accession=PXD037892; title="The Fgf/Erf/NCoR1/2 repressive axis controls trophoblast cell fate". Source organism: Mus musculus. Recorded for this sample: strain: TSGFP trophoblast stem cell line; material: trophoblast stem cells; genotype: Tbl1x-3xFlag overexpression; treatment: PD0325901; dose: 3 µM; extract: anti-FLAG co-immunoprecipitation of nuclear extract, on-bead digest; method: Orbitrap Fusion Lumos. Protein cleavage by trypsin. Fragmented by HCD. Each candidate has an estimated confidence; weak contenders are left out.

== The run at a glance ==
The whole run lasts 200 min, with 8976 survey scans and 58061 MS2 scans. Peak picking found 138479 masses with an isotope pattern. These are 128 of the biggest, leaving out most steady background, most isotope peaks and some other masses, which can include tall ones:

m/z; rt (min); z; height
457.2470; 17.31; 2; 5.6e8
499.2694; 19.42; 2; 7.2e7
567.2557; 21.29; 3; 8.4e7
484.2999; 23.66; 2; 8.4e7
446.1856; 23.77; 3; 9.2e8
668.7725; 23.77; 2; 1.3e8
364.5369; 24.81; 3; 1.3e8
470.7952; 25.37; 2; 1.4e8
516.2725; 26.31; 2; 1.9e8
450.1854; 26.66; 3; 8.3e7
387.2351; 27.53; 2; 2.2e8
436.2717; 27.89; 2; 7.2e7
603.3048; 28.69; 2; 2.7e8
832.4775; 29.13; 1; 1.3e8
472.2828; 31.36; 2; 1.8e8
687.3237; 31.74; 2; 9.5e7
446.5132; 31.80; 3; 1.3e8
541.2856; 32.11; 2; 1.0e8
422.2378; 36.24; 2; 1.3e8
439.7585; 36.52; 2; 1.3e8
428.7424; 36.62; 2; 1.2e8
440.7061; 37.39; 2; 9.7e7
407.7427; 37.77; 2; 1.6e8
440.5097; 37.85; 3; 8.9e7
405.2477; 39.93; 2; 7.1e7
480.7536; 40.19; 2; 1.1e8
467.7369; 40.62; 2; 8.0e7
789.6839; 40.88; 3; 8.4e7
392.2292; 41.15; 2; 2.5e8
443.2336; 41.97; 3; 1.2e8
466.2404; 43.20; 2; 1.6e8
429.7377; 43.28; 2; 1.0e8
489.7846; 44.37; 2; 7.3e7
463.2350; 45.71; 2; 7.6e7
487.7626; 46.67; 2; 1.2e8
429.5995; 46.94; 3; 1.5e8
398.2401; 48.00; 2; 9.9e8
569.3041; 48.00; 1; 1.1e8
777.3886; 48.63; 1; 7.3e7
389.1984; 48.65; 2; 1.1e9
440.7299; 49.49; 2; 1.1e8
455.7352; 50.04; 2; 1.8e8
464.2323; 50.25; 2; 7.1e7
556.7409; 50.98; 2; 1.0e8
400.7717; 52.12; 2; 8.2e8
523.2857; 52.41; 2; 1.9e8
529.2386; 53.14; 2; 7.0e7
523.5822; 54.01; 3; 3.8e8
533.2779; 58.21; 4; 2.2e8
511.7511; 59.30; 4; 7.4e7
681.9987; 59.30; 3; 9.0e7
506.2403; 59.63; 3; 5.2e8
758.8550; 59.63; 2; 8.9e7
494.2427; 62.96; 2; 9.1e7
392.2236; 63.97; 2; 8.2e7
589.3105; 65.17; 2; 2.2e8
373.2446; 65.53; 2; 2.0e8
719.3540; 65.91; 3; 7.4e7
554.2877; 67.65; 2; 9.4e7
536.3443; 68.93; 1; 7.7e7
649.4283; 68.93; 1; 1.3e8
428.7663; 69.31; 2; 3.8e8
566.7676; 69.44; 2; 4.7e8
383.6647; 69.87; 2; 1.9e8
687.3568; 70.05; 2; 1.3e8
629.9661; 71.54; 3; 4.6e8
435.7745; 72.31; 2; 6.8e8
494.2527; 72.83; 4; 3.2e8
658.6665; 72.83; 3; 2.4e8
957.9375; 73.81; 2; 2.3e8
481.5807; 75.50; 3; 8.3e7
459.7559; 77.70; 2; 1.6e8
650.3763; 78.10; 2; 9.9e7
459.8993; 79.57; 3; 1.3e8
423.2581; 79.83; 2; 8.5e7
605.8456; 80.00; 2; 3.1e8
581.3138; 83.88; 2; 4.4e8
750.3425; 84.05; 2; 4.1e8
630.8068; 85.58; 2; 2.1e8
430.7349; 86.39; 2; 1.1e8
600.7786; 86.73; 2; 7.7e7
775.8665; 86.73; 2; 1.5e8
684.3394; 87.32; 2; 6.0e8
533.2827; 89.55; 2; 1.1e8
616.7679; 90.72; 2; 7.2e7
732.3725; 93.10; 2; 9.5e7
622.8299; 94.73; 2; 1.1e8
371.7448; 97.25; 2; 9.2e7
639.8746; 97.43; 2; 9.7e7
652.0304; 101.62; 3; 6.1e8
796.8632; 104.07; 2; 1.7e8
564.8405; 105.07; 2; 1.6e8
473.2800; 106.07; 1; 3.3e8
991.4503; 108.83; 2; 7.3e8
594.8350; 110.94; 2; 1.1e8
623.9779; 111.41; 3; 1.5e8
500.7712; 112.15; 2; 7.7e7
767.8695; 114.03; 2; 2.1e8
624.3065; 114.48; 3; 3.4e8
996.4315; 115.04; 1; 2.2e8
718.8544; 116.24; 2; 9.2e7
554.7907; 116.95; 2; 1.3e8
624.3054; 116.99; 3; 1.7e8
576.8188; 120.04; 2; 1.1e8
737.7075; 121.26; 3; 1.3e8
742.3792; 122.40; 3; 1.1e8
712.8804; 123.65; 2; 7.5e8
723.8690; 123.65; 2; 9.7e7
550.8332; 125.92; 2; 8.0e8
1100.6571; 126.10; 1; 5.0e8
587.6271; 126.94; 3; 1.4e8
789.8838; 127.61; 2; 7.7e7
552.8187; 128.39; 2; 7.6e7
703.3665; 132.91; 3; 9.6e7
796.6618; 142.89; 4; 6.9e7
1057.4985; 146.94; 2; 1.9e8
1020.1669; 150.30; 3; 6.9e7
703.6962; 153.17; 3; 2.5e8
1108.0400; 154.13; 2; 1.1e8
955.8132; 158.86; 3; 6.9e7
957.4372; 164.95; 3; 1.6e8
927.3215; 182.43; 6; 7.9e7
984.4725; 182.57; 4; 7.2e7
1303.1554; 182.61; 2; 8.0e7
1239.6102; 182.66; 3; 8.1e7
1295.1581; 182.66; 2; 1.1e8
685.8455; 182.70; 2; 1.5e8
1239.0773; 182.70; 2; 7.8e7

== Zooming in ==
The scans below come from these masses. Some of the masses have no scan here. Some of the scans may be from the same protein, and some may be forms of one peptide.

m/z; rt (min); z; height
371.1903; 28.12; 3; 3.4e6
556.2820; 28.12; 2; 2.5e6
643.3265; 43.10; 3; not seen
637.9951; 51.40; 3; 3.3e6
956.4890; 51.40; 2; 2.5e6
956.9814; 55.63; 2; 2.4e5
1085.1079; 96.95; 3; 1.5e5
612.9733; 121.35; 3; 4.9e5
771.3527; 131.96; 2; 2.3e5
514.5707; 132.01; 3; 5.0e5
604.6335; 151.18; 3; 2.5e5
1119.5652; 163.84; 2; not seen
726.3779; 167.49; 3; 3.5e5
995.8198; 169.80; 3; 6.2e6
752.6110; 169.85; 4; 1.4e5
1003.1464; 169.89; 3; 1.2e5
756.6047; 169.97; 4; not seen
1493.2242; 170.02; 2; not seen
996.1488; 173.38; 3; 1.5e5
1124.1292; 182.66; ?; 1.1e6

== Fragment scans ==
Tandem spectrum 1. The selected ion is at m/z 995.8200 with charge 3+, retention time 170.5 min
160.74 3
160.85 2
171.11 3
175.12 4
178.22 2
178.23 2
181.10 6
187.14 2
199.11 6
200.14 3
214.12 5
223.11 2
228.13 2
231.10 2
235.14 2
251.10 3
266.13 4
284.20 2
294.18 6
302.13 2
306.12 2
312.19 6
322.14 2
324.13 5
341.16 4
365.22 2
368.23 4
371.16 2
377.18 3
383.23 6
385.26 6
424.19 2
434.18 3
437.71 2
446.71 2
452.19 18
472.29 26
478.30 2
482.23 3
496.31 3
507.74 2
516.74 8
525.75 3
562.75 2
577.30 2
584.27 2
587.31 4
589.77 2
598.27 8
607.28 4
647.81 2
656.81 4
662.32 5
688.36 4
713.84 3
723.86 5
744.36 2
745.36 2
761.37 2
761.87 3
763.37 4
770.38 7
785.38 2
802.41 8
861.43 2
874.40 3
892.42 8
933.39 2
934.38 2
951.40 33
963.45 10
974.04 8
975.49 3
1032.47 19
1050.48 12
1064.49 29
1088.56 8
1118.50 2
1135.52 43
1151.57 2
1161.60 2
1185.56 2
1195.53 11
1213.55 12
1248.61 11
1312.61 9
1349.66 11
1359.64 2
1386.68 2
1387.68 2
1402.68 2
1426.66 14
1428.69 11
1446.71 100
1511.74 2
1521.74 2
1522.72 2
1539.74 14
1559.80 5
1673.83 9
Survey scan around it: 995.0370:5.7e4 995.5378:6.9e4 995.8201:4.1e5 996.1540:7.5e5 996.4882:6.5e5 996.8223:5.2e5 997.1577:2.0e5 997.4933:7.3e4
ID: ADHQPLTEASYVNLPTIALC(+45.99)NTDSPLR (0.99)
Protein: Small ribosomal subunit protein uS2 (Rpsa, P14206)
Labelled peaks: y13 = 1446.71, y10 = 1135.52, y8 = 951.40, y9 = 1064.49, y4 = 472.29, b10-H2O = 1032.47, b4 = 452.19, b14 = 1539.74, b13 = 1426.66, b10 = 1050.48, b11 = 1213.55, y11 = 1248.61, y12 = 1349.66, b11-H2O = 1195.53, y13-H2O = 1428.69, b9 = 963.45, b12 = 1312.61, y15 = 1673.83, b8 = 892.42, b10-H2O²⁺ = 516.74, b11-H2O²⁺ = 598.27, y7 = 802.41, b14²⁺ = 770.38, y3 = 385.26, int. PTIA = 383.23, int. PT-H2O = 181.10, int. PT = 199.11, int. PLT = 312.19, int. PLT-H2O = 294.18, y13²⁺ = 723.86, int. VN = 214.12, b3 = 324.13, y14 = 1559.80, b6 = 662.32, b7 = 763.37, y6 = 688.36, int. HQ = 266.13, b11²⁺ = 607.28, y3-NH3 = 368.23, b12²⁺ = 656.81, y1 = 175.12, y5 = 587.31, int. YVN = 377.18, b10²⁺ = 525.75, b9²⁺ = 482.23, b4-H2O = 434.18, int. PT-CO = 171.11, b8-H2O = 874.40, int. SY = 251.10, b13²⁺ = 713.84, int. PTIAL = 496.31, b14-NH3²⁺ = 761.87, b7-H2O = 745.36, y10-NH3 = 1118.50, int. TEA = 302.13, y4-NH3²⁺ = 228.13, b8²⁺ = 446.71, a14 = 1511.74, int. TE = 231.10, b14-NH3 = 1522.72, b8-H2O²⁺ = 437.71, int. SY-CO = 223.11, a4 = 424.19, int. ASY = 322.14, y7-NH3 = 785.38, b14-H2O = 1521.74, b3-H2O = 306.12, b12-H2O²⁺ = 647.81, y8-H2O+i = 934.38, y8-H2O = 933.39, b14-H2O²⁺ = 761.37

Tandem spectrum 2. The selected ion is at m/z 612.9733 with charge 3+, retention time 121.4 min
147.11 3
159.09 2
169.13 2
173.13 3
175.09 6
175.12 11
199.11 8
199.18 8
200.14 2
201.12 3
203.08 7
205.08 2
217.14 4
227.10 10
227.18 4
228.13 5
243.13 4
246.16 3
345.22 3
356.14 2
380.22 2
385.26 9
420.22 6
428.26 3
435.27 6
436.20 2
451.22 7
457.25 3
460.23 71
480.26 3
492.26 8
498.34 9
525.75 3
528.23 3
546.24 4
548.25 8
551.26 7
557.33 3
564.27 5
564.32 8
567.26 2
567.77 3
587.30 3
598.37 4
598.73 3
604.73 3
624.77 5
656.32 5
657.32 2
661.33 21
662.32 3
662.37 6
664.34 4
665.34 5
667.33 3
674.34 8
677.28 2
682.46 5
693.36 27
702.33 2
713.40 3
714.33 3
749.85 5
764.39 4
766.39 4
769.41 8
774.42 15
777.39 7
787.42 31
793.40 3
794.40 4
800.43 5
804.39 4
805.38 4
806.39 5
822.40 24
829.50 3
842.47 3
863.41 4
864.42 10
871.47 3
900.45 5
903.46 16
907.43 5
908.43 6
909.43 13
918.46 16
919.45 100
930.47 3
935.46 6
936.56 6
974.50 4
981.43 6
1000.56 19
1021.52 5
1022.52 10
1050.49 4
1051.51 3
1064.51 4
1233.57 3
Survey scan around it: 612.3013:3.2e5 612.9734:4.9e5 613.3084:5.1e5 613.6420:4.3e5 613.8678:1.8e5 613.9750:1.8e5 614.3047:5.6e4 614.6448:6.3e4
ID: LKTEDSLMPEEEFLR (0.99)
Protein: Splicing factor 3A subunit 1 (Sf3a1, Q8K4Z5)
Labelled peaks: y7 = 919.45, y7²⁺ = 460.23, b7 = 787.42, y5 = 693.36, y6 = 822.40, b8 = 918.46, y1 = 175.12, int. PE = 227.10, b6 = 674.34, int. PE-CO = 199.11, b7-H2O = 769.41, y4 = 564.32, b8-NH3²⁺ = 451.22, y3 = 435.27, b8-H2O = 900.45, b6-H2O = 656.32, b10-NH3²⁺ = 564.27, y6-H2O = 804.39, y8 = 1050.49, int. SL = 201.12, y8²⁺ = 525.75, b5 = 587.30, y10-NH3 = 1233.57, int. SL-CO = 173.13, int. PEE = 356.14

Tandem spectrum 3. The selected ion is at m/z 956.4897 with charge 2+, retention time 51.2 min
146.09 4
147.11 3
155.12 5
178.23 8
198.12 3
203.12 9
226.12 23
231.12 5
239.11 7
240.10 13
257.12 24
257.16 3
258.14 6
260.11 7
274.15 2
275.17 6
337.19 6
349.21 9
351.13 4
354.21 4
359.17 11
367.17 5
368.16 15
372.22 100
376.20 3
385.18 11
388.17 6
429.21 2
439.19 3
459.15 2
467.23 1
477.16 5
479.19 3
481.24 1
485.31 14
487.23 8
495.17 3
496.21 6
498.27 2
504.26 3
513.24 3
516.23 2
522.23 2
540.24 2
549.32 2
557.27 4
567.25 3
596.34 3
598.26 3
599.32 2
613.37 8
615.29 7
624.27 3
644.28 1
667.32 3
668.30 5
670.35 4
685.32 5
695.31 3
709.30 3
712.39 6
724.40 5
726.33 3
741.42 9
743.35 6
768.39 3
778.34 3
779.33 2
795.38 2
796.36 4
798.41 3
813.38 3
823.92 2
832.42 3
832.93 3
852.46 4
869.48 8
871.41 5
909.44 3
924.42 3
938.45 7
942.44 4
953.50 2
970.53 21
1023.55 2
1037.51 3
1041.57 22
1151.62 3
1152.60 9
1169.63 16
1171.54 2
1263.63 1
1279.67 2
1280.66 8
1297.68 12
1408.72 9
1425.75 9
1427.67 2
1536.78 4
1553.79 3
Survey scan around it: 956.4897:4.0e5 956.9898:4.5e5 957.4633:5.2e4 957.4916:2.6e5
ID: VMQQQQQATQQQLPQK (0.99)
Protein: Splicing factor 3A subunit 1 (Sf3a1, Q8K4Z5)
Labelled peaks: y3 = 372.22, int. QQ = 257.12, int. PQ = 226.12, y9 = 1041.57, y8 = 970.53, y10 = 1169.63, y4 = 485.31, y11 = 1297.68, int. QQQ = 385.18, b3 = 359.17, y12-NH3 = 1408.72, y12 = 1425.75, a2 = 203.12, y10-NH3 = 1152.60, y6 = 741.42, b4 = 487.23, y7 = 869.48, y11-NH3 = 1280.66, y5 = 613.37, int. MQ = 260.11, b5 = 615.29, b6 = 743.35, y2 = 275.17, y2-NH3 = 258.14, int. MQQ = 388.17, b2 = 231.12, b7 = 871.41, y6-NH3 = 724.40, y7-NH3 = 852.46, y13-NH3 = 1536.78, b8 = 942.44, y3-H2O = 354.21, y13 = 1553.79, y14-NH3²⁺ = 832.93, b6-NH3 = 726.33, b5-NH3 = 598.26, y1 = 147.11, int. PQ-CO = 198.12, y14-H2O²⁺ = 832.42, y13-H2O²⁺ = 768.39, y5-NH3 = 596.34, y10-H2O = 1151.62, y2-H2O = 257.16, int. QQQQ = 513.24, y9-H2O = 1023.55, int. QQQL = 498.27, int. QQAT = 429.21, b12 = 1427.67, y11-H2O = 1279.67, y8-NH3 = 953.50, b10 = 1171.54, int. MQQQ = 516.23

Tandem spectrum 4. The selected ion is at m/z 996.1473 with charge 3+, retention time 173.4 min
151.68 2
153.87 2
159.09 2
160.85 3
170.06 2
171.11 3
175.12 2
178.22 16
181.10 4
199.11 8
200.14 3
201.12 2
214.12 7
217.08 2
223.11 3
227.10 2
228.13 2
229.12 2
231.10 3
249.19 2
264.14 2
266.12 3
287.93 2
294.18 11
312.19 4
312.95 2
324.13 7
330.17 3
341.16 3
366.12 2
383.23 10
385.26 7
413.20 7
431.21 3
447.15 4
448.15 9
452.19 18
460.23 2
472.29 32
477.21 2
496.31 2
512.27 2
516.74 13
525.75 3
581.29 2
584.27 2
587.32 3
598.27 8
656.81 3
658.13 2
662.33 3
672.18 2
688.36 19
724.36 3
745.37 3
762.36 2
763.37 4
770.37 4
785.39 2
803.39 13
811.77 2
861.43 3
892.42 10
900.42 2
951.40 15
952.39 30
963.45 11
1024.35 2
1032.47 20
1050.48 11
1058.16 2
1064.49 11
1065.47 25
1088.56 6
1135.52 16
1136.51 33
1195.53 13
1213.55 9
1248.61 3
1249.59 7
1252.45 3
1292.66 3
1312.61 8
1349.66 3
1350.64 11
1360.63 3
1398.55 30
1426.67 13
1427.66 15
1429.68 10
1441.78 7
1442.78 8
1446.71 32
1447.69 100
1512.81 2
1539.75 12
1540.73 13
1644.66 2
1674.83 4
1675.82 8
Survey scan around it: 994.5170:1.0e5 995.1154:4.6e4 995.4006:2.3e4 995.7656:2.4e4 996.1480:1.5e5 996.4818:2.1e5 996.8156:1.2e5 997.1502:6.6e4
Compared with scan 1, the neutral mass is about 0.98 Da heavier. The peaks in common include scan 1's b13, b14, b14²⁺, y1, y3, y4, y5 and y6. Moved by the same mass: scan 1's y7 to 803.39, y8 to 952.39, y9 to 1065.47, y10 to 1136.51, y11 to 1249.59.
ID: ADHQPLTEASYVNLPTIALC(+45.99)N(+0.98)TDSPLR (0.99)
Protein: Small ribosomal subunit protein uS2 (Rpsa, P14206)
Labelled peaks: y13 = 1447.69, y10 = 1136.51, y4 = 472.29, y8 = 952.39, y9 = 1065.47, b10-H2O = 1032.47, y6 = 688.36, b4 = 452.19, b13 = 1426.67, y7 = 803.39, b10-H2O²⁺ = 516.74, b11-H2O = 1195.53, b14 = 1539.75, b9 = 963.45, b10 = 1050.48, int. PLT-H2O = 294.18, y12 = 1350.64, int. PTIA = 383.23, y13-H2O = 1429.68, b8 = 892.42, b11 = 1213.55, int. PT = 199.11, b11-H2O²⁺ = 598.27, b12 = 1312.61, int. DSPL = 413.20, b3 = 324.13, y11 = 1249.59, y3 = 385.26, int. VN = 214.12, int. PLT = 312.19, int. PT-H2O = 181.10, y15 = 1674.83, b7 = 763.37, b14²⁺ = 770.37, y5 = 587.32, b6 = 662.33, int. TE = 231.10, b12²⁺ = 656.81, b7-H2O = 745.37, y13²⁺ = 724.36, int. PT-CO = 171.11, int. HQ = 266.12, b10²⁺ = 525.75, int. PTIAL = 496.31, int. N(+0.98)T = 217.08, y7-H2O = 785.39, int. PLTEA = 512.27, y1 = 175.12, y4-NH3²⁺ = 228.13

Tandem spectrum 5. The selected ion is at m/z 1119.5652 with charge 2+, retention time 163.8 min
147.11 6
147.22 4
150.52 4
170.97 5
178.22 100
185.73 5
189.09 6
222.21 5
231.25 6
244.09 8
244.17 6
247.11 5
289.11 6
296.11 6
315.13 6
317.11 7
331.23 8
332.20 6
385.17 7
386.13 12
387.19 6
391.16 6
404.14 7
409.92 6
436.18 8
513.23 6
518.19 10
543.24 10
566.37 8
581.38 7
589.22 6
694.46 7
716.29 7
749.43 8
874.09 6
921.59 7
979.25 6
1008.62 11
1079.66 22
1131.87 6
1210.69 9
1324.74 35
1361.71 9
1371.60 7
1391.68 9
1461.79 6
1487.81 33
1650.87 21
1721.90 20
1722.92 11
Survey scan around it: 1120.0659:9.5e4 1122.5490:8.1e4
ID: DSNSLAYYNMASGAVIHLALK (0.99)
Protein: Splicing factor 3A subunit 1 (Sf3a1, Q8K4Z5)
Labelled peaks: y13 = 1324.74, y14 = 1487.81, y11 = 1079.66, y15 = 1650.87, y16 = 1721.90, b4-H2O = 386.13, y10 = 1008.62, y12 = 1210.69, y3 = 331.23, b3 = 317.11, y5 = 581.38, y9 = 921.59, y6 = 694.46, b4 = 404.14, a3 = 289.11, y1 = 147.11

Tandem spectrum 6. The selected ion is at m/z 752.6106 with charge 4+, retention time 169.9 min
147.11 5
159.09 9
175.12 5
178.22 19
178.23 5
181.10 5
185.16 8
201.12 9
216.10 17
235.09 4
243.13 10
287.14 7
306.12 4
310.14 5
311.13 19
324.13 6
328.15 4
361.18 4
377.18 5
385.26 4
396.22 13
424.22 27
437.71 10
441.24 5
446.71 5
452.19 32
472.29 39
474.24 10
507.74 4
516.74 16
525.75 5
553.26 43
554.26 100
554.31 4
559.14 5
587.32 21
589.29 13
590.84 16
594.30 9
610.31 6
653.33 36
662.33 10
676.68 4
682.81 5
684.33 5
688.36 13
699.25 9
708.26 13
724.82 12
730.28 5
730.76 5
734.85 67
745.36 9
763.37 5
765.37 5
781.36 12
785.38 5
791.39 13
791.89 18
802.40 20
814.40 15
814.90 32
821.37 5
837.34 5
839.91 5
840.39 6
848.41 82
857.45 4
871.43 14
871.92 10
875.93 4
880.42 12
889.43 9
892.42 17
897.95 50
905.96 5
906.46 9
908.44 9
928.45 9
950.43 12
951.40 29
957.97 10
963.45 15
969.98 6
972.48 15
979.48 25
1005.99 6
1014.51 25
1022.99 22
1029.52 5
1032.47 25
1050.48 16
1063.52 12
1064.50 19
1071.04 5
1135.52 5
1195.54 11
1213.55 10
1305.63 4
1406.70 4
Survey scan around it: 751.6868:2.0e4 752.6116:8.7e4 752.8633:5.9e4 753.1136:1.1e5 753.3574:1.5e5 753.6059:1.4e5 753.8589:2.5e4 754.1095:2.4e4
ID: unknown

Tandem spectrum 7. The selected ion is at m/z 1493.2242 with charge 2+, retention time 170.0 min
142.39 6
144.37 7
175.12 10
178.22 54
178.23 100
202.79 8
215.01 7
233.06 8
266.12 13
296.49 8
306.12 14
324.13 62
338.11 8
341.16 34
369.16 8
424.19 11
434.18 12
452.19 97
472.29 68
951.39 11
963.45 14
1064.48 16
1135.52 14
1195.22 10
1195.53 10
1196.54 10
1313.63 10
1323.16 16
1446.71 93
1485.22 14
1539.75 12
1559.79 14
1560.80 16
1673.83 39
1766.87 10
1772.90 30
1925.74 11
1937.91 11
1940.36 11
Same neutral mass as scan 1, at another charge and at about the same time. The peaks in common include that scan's b14, y1, y4, y9, y10, y13, y14 and y15.
ID: ADHQPLTEASYVNLPTIALC(+45.99)NTDSPLR (0.90)
Protein: Small ribosomal subunit protein uS2 (Rpsa, P14206)
Labelled peaks: b4 = 452.19, y13 = 1446.71, y4 = 472.29, b3 = 324.13, y15 = 1673.83, y16 = 1772.90, y9 = 1064.48, y24-NH3²⁺ = 1323.16, b3-H2O = 306.12, y10 = 1135.52, y14 = 1559.79, b9 = 963.45, int. HQ = 266.12, b4-H2O = 434.18, b14 = 1539.75, a4 = 424.19, b11-H2O+i = 1196.54, b11-H2O = 1195.53, y1 = 175.12

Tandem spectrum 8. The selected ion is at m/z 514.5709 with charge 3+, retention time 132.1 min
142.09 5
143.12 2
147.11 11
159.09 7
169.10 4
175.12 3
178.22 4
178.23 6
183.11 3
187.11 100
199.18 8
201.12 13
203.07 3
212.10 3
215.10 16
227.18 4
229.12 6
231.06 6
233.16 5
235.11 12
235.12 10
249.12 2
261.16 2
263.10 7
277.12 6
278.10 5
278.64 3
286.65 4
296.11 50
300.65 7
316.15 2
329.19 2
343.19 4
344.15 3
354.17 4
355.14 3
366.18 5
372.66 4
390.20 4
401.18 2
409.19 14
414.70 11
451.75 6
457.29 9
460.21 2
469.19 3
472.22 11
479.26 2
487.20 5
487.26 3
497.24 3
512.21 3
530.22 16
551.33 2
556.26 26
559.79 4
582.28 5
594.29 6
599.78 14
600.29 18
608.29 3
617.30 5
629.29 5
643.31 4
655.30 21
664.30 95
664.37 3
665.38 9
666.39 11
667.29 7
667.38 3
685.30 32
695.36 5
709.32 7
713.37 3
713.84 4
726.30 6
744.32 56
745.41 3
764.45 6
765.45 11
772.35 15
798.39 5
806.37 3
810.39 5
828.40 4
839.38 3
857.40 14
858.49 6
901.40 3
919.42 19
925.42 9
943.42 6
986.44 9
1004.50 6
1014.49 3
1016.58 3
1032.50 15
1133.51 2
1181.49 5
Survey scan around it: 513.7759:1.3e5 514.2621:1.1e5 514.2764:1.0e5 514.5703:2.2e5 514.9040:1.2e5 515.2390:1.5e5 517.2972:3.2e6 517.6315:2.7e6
ID: DVEREDIEFIC(+45.99)K (0.99)
Protein: T-complex protein 1 subunit delta (Cct4, P80315)
Labelled peaks: a2 = 187.11, y10²⁺ = 664.30, b6 = 744.32, y2 = 296.11, y5 = 685.30, y4 = 556.26, y10-H2O²⁺ = 655.30, y9²⁺+i = 600.29, int. ERED = 530.22, b2 = 215.10, b7 = 857.40, y3 = 409.19, y9²⁺ = 599.78, int. VE-CO = 201.12, y1 = 147.11, b8 = 986.44, y5-H2O = 667.29, b6-H2O = 726.30, int. VE = 229.12, int. EF = 277.12, int. FI-CO = 233.16, b5 = 629.29, y6 = 798.39, y2-H2O = 278.10, int. EDIE = 487.20, int. IEF = 390.20, y11²⁺ = 713.84, b6²⁺ = 372.66, b3 = 344.15, y4²⁺ = 278.64, b7-H2O = 839.38, int. RED = 401.18, a3 = 316.15, b9 = 1133.51, int. EF-CO = 249.12, int. FI = 261.16

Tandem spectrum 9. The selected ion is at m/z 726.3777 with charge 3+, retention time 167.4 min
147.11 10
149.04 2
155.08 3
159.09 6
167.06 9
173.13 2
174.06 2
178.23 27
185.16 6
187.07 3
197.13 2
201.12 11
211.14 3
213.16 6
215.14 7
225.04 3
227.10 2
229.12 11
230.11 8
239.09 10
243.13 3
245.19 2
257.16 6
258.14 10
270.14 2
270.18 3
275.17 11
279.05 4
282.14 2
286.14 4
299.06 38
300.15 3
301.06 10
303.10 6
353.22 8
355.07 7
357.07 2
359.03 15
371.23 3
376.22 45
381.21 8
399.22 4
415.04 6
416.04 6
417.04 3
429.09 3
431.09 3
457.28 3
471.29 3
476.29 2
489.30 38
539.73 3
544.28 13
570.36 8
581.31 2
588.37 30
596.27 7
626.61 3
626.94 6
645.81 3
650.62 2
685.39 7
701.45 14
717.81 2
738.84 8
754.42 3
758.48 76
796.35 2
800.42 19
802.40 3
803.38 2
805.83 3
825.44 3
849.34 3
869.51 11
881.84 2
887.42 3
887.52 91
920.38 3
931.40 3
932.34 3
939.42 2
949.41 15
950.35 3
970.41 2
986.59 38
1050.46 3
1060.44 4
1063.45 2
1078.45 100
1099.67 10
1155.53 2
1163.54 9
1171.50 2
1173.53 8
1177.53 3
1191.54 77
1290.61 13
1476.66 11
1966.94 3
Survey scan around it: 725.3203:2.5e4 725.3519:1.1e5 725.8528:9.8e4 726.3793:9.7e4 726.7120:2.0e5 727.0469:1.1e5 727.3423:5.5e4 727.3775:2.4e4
ID: KLGGTIDDC(+45.99)ELVEGLVLTQK (0.99)
Protein: T-complex protein 1 subunit delta (Cct4, P80315)
Labelled peaks: b10 = 1078.45, y8 = 887.52, b11 = 1191.54, y7 = 758.48, y3 = 376.22, y4 = 489.30, y9 = 986.59, y5 = 588.37, b8 = 800.42, b9 = 949.41, y6 = 701.45, b12 = 1290.61, y8-H2O = 869.51, b14 = 1476.66, y2 = 275.17, int. ID-CO = 201.12, int. ID = 229.12, y10 = 1099.67, y2-NH3 = 258.14, y1 = 147.11, a11 = 1163.54, int. TQ = 230.11, b11-H2O = 1173.53, b6 = 570.36, b14²⁺ = 738.84, b11²⁺ = 596.27, b7 = 685.39, int. TI = 215.14, int. LV = 213.16, int. LV-CO = 185.16, y2-H2O = 257.16, int. C(+45.99)E = 279.05, b10-H2O = 1060.44, int. VEG = 286.14, int. LVEG = 399.22, y4-H2O = 471.29, b10²⁺ = 539.73, y7-NH3²⁺ = 371.23, b12²⁺ = 645.81, int. GLV = 270.18, b9-H2O = 931.40, int. EGL = 300.15, int. EG = 187.07, a10 = 1050.46, int. EL = 243.13, b5 = 457.28, int. EGL-H2O = 282.14, int. TI-H2O = 197.13

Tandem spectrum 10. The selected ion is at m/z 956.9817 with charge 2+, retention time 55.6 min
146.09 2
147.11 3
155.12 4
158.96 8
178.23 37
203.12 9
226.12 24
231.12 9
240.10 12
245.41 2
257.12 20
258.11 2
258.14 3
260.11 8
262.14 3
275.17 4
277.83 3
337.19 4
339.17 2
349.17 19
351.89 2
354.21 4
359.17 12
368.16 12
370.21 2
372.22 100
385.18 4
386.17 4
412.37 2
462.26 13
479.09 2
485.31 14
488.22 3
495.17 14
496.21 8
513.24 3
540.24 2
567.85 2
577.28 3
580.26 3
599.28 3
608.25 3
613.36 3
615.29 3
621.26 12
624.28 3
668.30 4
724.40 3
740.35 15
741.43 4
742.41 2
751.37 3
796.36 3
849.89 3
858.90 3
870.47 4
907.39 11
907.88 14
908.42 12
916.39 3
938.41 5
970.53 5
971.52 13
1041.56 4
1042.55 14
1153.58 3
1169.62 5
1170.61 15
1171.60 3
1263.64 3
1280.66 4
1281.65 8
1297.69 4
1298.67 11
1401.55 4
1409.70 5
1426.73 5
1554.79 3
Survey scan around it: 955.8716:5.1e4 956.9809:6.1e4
Compared with scan 3, this peptide measures about 0.98 Da heavier. The peaks in common include scan 3's b3, b5, y1, y2, y3, y4, y5 and y6. Shifted by that mass: that scan's y7 to 870.47, y8 to 971.52, y9 to 1042.55, y10 to 1170.61, y11 to 1298.67.
ID: VMQQQQQATQ(+0.98)QQLPQK (0.60); or VMQQQQQATQQ(+0.98)QLPQK (0.35)
Same sequence; the site is what is uncertain.
Protein: Splicing factor 3A subunit 1 (Sf3a1, Q8K4Z5)
Labelled peaks under the best match: y3 = 372.22, int. PQ = 226.12, int. QQ = 257.12, y10 = 1170.61, y4 = 485.31, y9 = 1042.55, y8 = 971.52, b3 = 359.17, y11 = 1298.67, b2 = 231.12, a2 = 203.12, int. MQ = 260.11, y11-NH3 = 1281.65, y12-NH3 = 1409.70, y12 = 1426.73, int. QQQ = 385.18, y7 = 870.47, y2 = 275.17, y6 = 741.43, y3-H2O = 354.21, y11-H2O = 1280.66, int. Q(+0.98)QQ = 386.17, b5 = 615.29, y1 = 147.11, y2-NH3 = 258.14, int. QQQQ = 513.24, y6-NH3 = 724.40, y13 = 1554.79, y5 = 613.36, y10-NH3 = 1153.58, int. Q(+0.98)Q = 258.11, int. QQL = 370.21

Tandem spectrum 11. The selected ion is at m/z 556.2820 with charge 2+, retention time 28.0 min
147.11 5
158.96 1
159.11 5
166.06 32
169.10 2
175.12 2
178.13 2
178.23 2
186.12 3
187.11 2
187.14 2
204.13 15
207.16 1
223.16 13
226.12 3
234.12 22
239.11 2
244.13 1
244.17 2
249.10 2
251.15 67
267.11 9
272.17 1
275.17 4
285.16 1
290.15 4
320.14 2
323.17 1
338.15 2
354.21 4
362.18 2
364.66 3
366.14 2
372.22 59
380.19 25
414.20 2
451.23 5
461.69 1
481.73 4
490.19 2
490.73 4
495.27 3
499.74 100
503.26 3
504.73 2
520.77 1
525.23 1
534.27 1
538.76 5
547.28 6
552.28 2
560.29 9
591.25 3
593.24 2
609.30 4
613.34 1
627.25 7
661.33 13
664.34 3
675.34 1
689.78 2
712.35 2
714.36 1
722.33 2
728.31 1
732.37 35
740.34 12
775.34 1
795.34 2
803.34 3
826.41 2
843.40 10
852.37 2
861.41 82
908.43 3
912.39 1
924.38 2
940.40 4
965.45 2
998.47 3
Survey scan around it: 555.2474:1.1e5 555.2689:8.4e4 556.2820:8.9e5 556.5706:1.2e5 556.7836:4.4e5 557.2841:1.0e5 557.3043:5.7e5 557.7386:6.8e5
ID: IHEATGMPAGK (0.99)
Protein: Splicing factor 3A subunit 1 (Sf3a1, Q8K4Z5)
Labelled peaks: y10²⁺ = 499.74, y9 = 861.41, b2 = 251.15, y4 = 372.22, y8 = 732.37, b3 = 380.19, y2 = 204.13, a2 = 223.16, y7 = 661.33, b7 = 740.34, y9-H2O = 843.40, y6 = 560.29, int. HE = 267.11, prec-H2O²⁺ = 547.28, b4 = 451.23, y1 = 147.11, y4-H2O = 354.21, y3 = 275.17, y10-H2O²⁺ = 490.73, b6 = 609.30, y10 = 998.47, y5 = 503.26, y2-H2O = 186.12, int. PAG = 226.12, b9 = 908.43, b7-H2O = 722.33, b3-H2O = 362.18, int. HEA = 338.15, b5 = 552.28, y2-NH3 = 187.11, a7 = 712.35, int. HE-H2O = 249.10, int. HE-CO = 239.11, int. HEA-H2O = 320.14, int. PA = 169.10, b10 = 965.45, y8-H2O = 714.36, b5-H2O = 534.27

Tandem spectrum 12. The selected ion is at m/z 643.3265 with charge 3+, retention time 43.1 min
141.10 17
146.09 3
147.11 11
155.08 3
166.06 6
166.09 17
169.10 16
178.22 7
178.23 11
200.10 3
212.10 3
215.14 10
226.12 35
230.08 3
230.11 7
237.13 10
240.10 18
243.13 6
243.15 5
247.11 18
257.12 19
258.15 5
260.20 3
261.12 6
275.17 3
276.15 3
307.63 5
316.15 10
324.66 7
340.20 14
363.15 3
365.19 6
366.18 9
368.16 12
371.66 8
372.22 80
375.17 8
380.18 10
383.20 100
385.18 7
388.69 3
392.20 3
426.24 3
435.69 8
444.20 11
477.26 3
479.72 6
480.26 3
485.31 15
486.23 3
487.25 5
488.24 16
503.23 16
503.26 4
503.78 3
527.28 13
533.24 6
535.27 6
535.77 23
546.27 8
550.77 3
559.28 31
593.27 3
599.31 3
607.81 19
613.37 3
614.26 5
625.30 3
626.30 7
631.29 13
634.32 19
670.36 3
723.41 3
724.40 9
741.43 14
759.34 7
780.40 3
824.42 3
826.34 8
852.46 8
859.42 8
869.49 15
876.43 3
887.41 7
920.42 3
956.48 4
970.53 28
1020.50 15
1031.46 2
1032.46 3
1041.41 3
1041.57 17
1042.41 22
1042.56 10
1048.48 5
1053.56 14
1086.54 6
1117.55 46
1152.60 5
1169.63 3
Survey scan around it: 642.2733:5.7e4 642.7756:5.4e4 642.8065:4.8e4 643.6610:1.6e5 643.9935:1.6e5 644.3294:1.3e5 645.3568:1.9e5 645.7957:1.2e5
Relative to scan 3, this peptide measures about 15.99 Da heavier. Shared peaks include that scan's y3, y4, y5, y6, y7, y8, y9 and y10. Shifted by that mass: scan 3's b2 to 247.11, b3 to 375.17, b4 to 503.23, b5 to 631.29, b6 to 759.34.
ID: VM(+15.99)QQQQQATQQQLPQK (0.99)
Protein: Splicing factor 3A subunit 1 (Sf3a1, Q8K4Z5)
Labelled peaks: y3 = 372.22, y8 = 970.53, b2 = 247.11, y9 = 1041.57, b4 = 503.23, y7 = 869.49, y4 = 485.31, y6 = 741.43, b5 = 631.29, y1 = 147.11, y6-NH3 = 724.40, b3 = 375.17, y7-NH3 = 852.46, int. QQQ = 385.18, b6 = 759.34, b7 = 887.41, y2-NH3 = 258.15, b5-NH3 = 614.26, y10-NH3 = 1152.60, y5 = 613.37, y10 = 1169.63, int. TQQQ = 486.23, y2 = 275.17, y8-NH3²⁺ = 477.26

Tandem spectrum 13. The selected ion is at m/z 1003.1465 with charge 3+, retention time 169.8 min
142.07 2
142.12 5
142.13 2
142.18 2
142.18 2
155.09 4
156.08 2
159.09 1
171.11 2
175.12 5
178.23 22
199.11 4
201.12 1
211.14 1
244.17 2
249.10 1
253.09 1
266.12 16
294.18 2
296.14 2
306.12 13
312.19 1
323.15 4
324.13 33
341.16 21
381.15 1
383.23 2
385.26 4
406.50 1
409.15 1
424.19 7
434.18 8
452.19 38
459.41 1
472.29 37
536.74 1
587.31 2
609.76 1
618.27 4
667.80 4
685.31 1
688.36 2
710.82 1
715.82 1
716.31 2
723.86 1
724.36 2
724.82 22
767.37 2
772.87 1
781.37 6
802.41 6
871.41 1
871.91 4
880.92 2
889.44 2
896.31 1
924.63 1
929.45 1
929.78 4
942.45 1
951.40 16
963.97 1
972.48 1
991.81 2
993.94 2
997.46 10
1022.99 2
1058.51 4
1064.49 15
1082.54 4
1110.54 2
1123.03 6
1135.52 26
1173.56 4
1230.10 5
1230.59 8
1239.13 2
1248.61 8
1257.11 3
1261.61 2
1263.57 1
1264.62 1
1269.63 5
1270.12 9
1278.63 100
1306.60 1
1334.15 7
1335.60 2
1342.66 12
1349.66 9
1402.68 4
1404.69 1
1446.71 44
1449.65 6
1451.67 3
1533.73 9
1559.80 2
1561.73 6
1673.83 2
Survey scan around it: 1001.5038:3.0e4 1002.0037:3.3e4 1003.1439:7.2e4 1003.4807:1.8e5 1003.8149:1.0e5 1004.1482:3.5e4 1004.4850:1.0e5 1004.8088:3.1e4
ID: no peptide assigned

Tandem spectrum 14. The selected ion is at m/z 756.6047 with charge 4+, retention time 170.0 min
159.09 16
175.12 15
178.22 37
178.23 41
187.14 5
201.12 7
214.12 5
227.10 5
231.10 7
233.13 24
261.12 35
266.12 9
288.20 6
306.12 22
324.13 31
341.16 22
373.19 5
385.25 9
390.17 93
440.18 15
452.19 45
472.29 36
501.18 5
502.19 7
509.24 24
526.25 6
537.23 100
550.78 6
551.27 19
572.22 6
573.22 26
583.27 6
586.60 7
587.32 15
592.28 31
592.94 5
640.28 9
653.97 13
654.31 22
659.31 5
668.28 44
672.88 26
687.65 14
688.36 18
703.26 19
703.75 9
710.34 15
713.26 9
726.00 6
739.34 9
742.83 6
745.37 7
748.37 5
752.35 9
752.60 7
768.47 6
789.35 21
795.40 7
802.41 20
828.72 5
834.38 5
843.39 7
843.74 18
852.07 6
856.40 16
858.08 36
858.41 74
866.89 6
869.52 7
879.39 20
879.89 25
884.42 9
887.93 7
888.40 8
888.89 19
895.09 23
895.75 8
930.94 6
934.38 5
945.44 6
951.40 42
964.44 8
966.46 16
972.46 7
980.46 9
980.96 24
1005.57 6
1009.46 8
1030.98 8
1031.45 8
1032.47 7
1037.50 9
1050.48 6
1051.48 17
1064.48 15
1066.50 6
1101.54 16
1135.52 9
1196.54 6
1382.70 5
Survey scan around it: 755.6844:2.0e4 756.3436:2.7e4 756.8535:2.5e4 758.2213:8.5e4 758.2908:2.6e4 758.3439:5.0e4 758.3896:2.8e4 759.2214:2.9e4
ID: unknown

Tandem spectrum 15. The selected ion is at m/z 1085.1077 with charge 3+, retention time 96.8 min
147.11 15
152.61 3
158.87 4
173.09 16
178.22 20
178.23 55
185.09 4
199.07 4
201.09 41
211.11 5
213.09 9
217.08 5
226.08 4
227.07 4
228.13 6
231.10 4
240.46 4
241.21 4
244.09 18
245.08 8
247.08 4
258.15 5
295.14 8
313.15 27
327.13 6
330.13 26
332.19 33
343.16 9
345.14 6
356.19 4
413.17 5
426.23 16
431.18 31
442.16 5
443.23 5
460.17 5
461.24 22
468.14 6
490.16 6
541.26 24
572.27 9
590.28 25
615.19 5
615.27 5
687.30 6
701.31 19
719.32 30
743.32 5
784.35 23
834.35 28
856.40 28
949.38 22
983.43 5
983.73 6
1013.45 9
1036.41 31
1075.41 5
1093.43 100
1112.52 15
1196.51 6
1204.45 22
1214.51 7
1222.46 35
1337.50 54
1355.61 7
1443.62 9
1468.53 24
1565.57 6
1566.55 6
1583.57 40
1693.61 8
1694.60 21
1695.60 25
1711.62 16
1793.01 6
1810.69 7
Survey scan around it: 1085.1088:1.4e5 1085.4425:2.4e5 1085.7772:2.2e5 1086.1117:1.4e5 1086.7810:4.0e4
ID: AEETPSQLDQDTQVQDMDEGSDDEEEGQK (0.99)
Protein: Splicing factor 3A subunit 1 (Sf3a1, Q8K4Z5)
Labelled peaks: y10 = 1093.43, y12 = 1337.50, b2 = 201.09, y14 = 1583.57, y11 = 1222.46, y3 = 332.19, b4 = 431.18, y9 = 1036.41, y6 = 719.32, b8 = 856.40, y7 = 834.35, int. PSQ = 313.15, b3 = 330.13, y5 = 590.28, y15-NH3+i = 1695.60, int. PSQLD = 541.26, y13 = 1468.53, y8 = 949.38, y11-H2O = 1204.45, y4 = 461.24, y15-NH3 = 1694.60, y6-H2O = 701.31, int. DQ = 244.09, y15 = 1711.62, a2 = 173.09, int. PSQL = 426.23, y1 = 147.11, int. ET-H2O = 213.09, b13 = 1443.62, int. VQD = 343.16, y5-H2O = 572.27, y15-H2O = 1693.61, int. DE = 245.08, int. PSQ-H2O = 295.14, b11 = 1214.51, y16 = 1810.69, y14-H2O = 1565.57, y14-NH3 = 1566.55, int. QDT = 345.14, int. QDT-H2O = 327.13, b11-H2O = 1196.51, int. QV = 228.13, int. QDMD = 490.16, y4-H2O = 443.23, b4-H2O = 413.17, int. DQDT = 460.17, y10-H2O = 1075.41, y2-NH3 = 258.15, b7 = 743.32, b6 = 615.27, int. DT = 217.08, int. QVQ = 356.19, int. DM = 247.08, int. ET = 231.10, int. PS = 185.09, int. DE-H2O = 227.07, int. DT-H2O = 199.07

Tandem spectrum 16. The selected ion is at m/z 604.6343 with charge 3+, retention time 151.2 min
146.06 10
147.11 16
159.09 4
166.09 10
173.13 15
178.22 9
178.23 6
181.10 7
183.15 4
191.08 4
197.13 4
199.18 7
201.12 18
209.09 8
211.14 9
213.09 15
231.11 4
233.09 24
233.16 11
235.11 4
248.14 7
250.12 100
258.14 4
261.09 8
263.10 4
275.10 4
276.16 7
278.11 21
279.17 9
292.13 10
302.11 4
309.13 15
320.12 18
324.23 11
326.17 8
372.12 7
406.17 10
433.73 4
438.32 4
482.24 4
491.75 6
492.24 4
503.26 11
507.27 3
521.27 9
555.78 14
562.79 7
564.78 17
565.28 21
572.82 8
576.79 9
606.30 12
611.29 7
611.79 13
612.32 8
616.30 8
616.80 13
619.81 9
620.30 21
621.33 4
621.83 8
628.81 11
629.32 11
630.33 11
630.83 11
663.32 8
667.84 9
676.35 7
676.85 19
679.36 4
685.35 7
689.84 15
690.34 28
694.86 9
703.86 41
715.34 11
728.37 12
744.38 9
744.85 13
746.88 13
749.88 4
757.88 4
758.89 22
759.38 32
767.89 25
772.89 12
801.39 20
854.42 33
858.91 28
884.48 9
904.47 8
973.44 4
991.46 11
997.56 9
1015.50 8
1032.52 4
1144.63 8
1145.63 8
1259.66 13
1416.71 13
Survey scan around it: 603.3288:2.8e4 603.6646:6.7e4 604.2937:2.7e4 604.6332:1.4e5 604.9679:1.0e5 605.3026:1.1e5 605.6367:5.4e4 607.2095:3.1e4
ID: NYQFDFLRPQHSLF (0.99)
Protein: Splicing factor 3A subunit 1 (Sf3a1, Q8K4Z5)
Labelled peaks: a2 = 250.12, y11²⁺ = 703.86, y12-NH3²⁺ = 759.38, y12²⁺ = 767.89, y12-H2O²⁺ = 758.89, b2 = 278.11, y10 = 1259.66, y6 = 728.37, y10²⁺+i = 630.83, y4 = 503.26, y10²⁺ = 630.33, b11-NH3²⁺ = 715.34, b3 = 406.17, y1 = 166.09, y2 = 279.17, y11-H2O²⁺ = 694.86, y7 = 884.48, y8 = 997.56, y9²⁺ = 572.82, b2-NH3 = 261.09, y9+i = 1145.63, y9 = 1144.63, y10-H2O²⁺ = 621.33, y7-H2O²⁺ = 433.73

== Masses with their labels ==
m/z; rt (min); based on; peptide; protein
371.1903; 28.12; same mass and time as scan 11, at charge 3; IHEATGMPAGK; Sf3a1
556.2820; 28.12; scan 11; IHEATGMPAGK; Sf3a1
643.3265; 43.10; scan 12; VM(+15.99)QQQQQATQQQLPQK; Sf3a1
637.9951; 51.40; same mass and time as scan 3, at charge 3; VMQQQQQATQQQLPQK; Sf3a1
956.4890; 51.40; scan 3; VMQQQQQATQQQLPQK; Sf3a1
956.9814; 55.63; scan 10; VMQQQQQATQ(+0.98)QQLPQK (site uncertain); Sf3a1
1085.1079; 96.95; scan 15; AEETPSQLDQDTQVQDMDEGSDDEEEGQK; Sf3a1
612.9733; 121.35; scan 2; LKTEDSLMPEEEFLR; Sf3a1
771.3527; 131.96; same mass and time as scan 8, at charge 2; DVEREDIEFIC(+45.99)K; Cct4
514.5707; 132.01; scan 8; DVEREDIEFIC(+45.99)K; Cct4
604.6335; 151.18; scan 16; NYQFDFLRPQHSLF; Sf3a1
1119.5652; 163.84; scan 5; DSNSLAYYNMASGAVIHLALK; Sf3a1
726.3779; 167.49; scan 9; KLGGTIDDC(+45.99)ELVEGLVLTQK; Cct4
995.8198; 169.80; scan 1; ADHQPLTEASYVNLPTIALC(+45.99)NTDSPLR; Rpsa
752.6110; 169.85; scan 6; unknown; -
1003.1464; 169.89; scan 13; unknown; -
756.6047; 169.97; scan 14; unknown; -
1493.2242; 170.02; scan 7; ADHQPLTEASYVNLPTIALC(+45.99)NTDSPLR; Rpsa
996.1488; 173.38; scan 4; ADHQPLTEASYVNLPTIALC(+45.99)N(+0.98)TDSPLR; Rpsa
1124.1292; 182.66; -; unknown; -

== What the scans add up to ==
- Scans 2, 3, 5, 10, 11, 12, 15 and 16: 6 peptides of Splicing factor 3A subunit 1 (Sf3a1, Q8K4Z5). These scans cover residues 116-131, 192-205, 337-365, 683-697, 742-752 and 764-784 of its 791 residues.
- Scans 8 and 9: 2 peptides of T-complex protein 1 subunit delta (Cct4, P80315). These scans cover residues 213-232 and 327-338 of its 539 residues.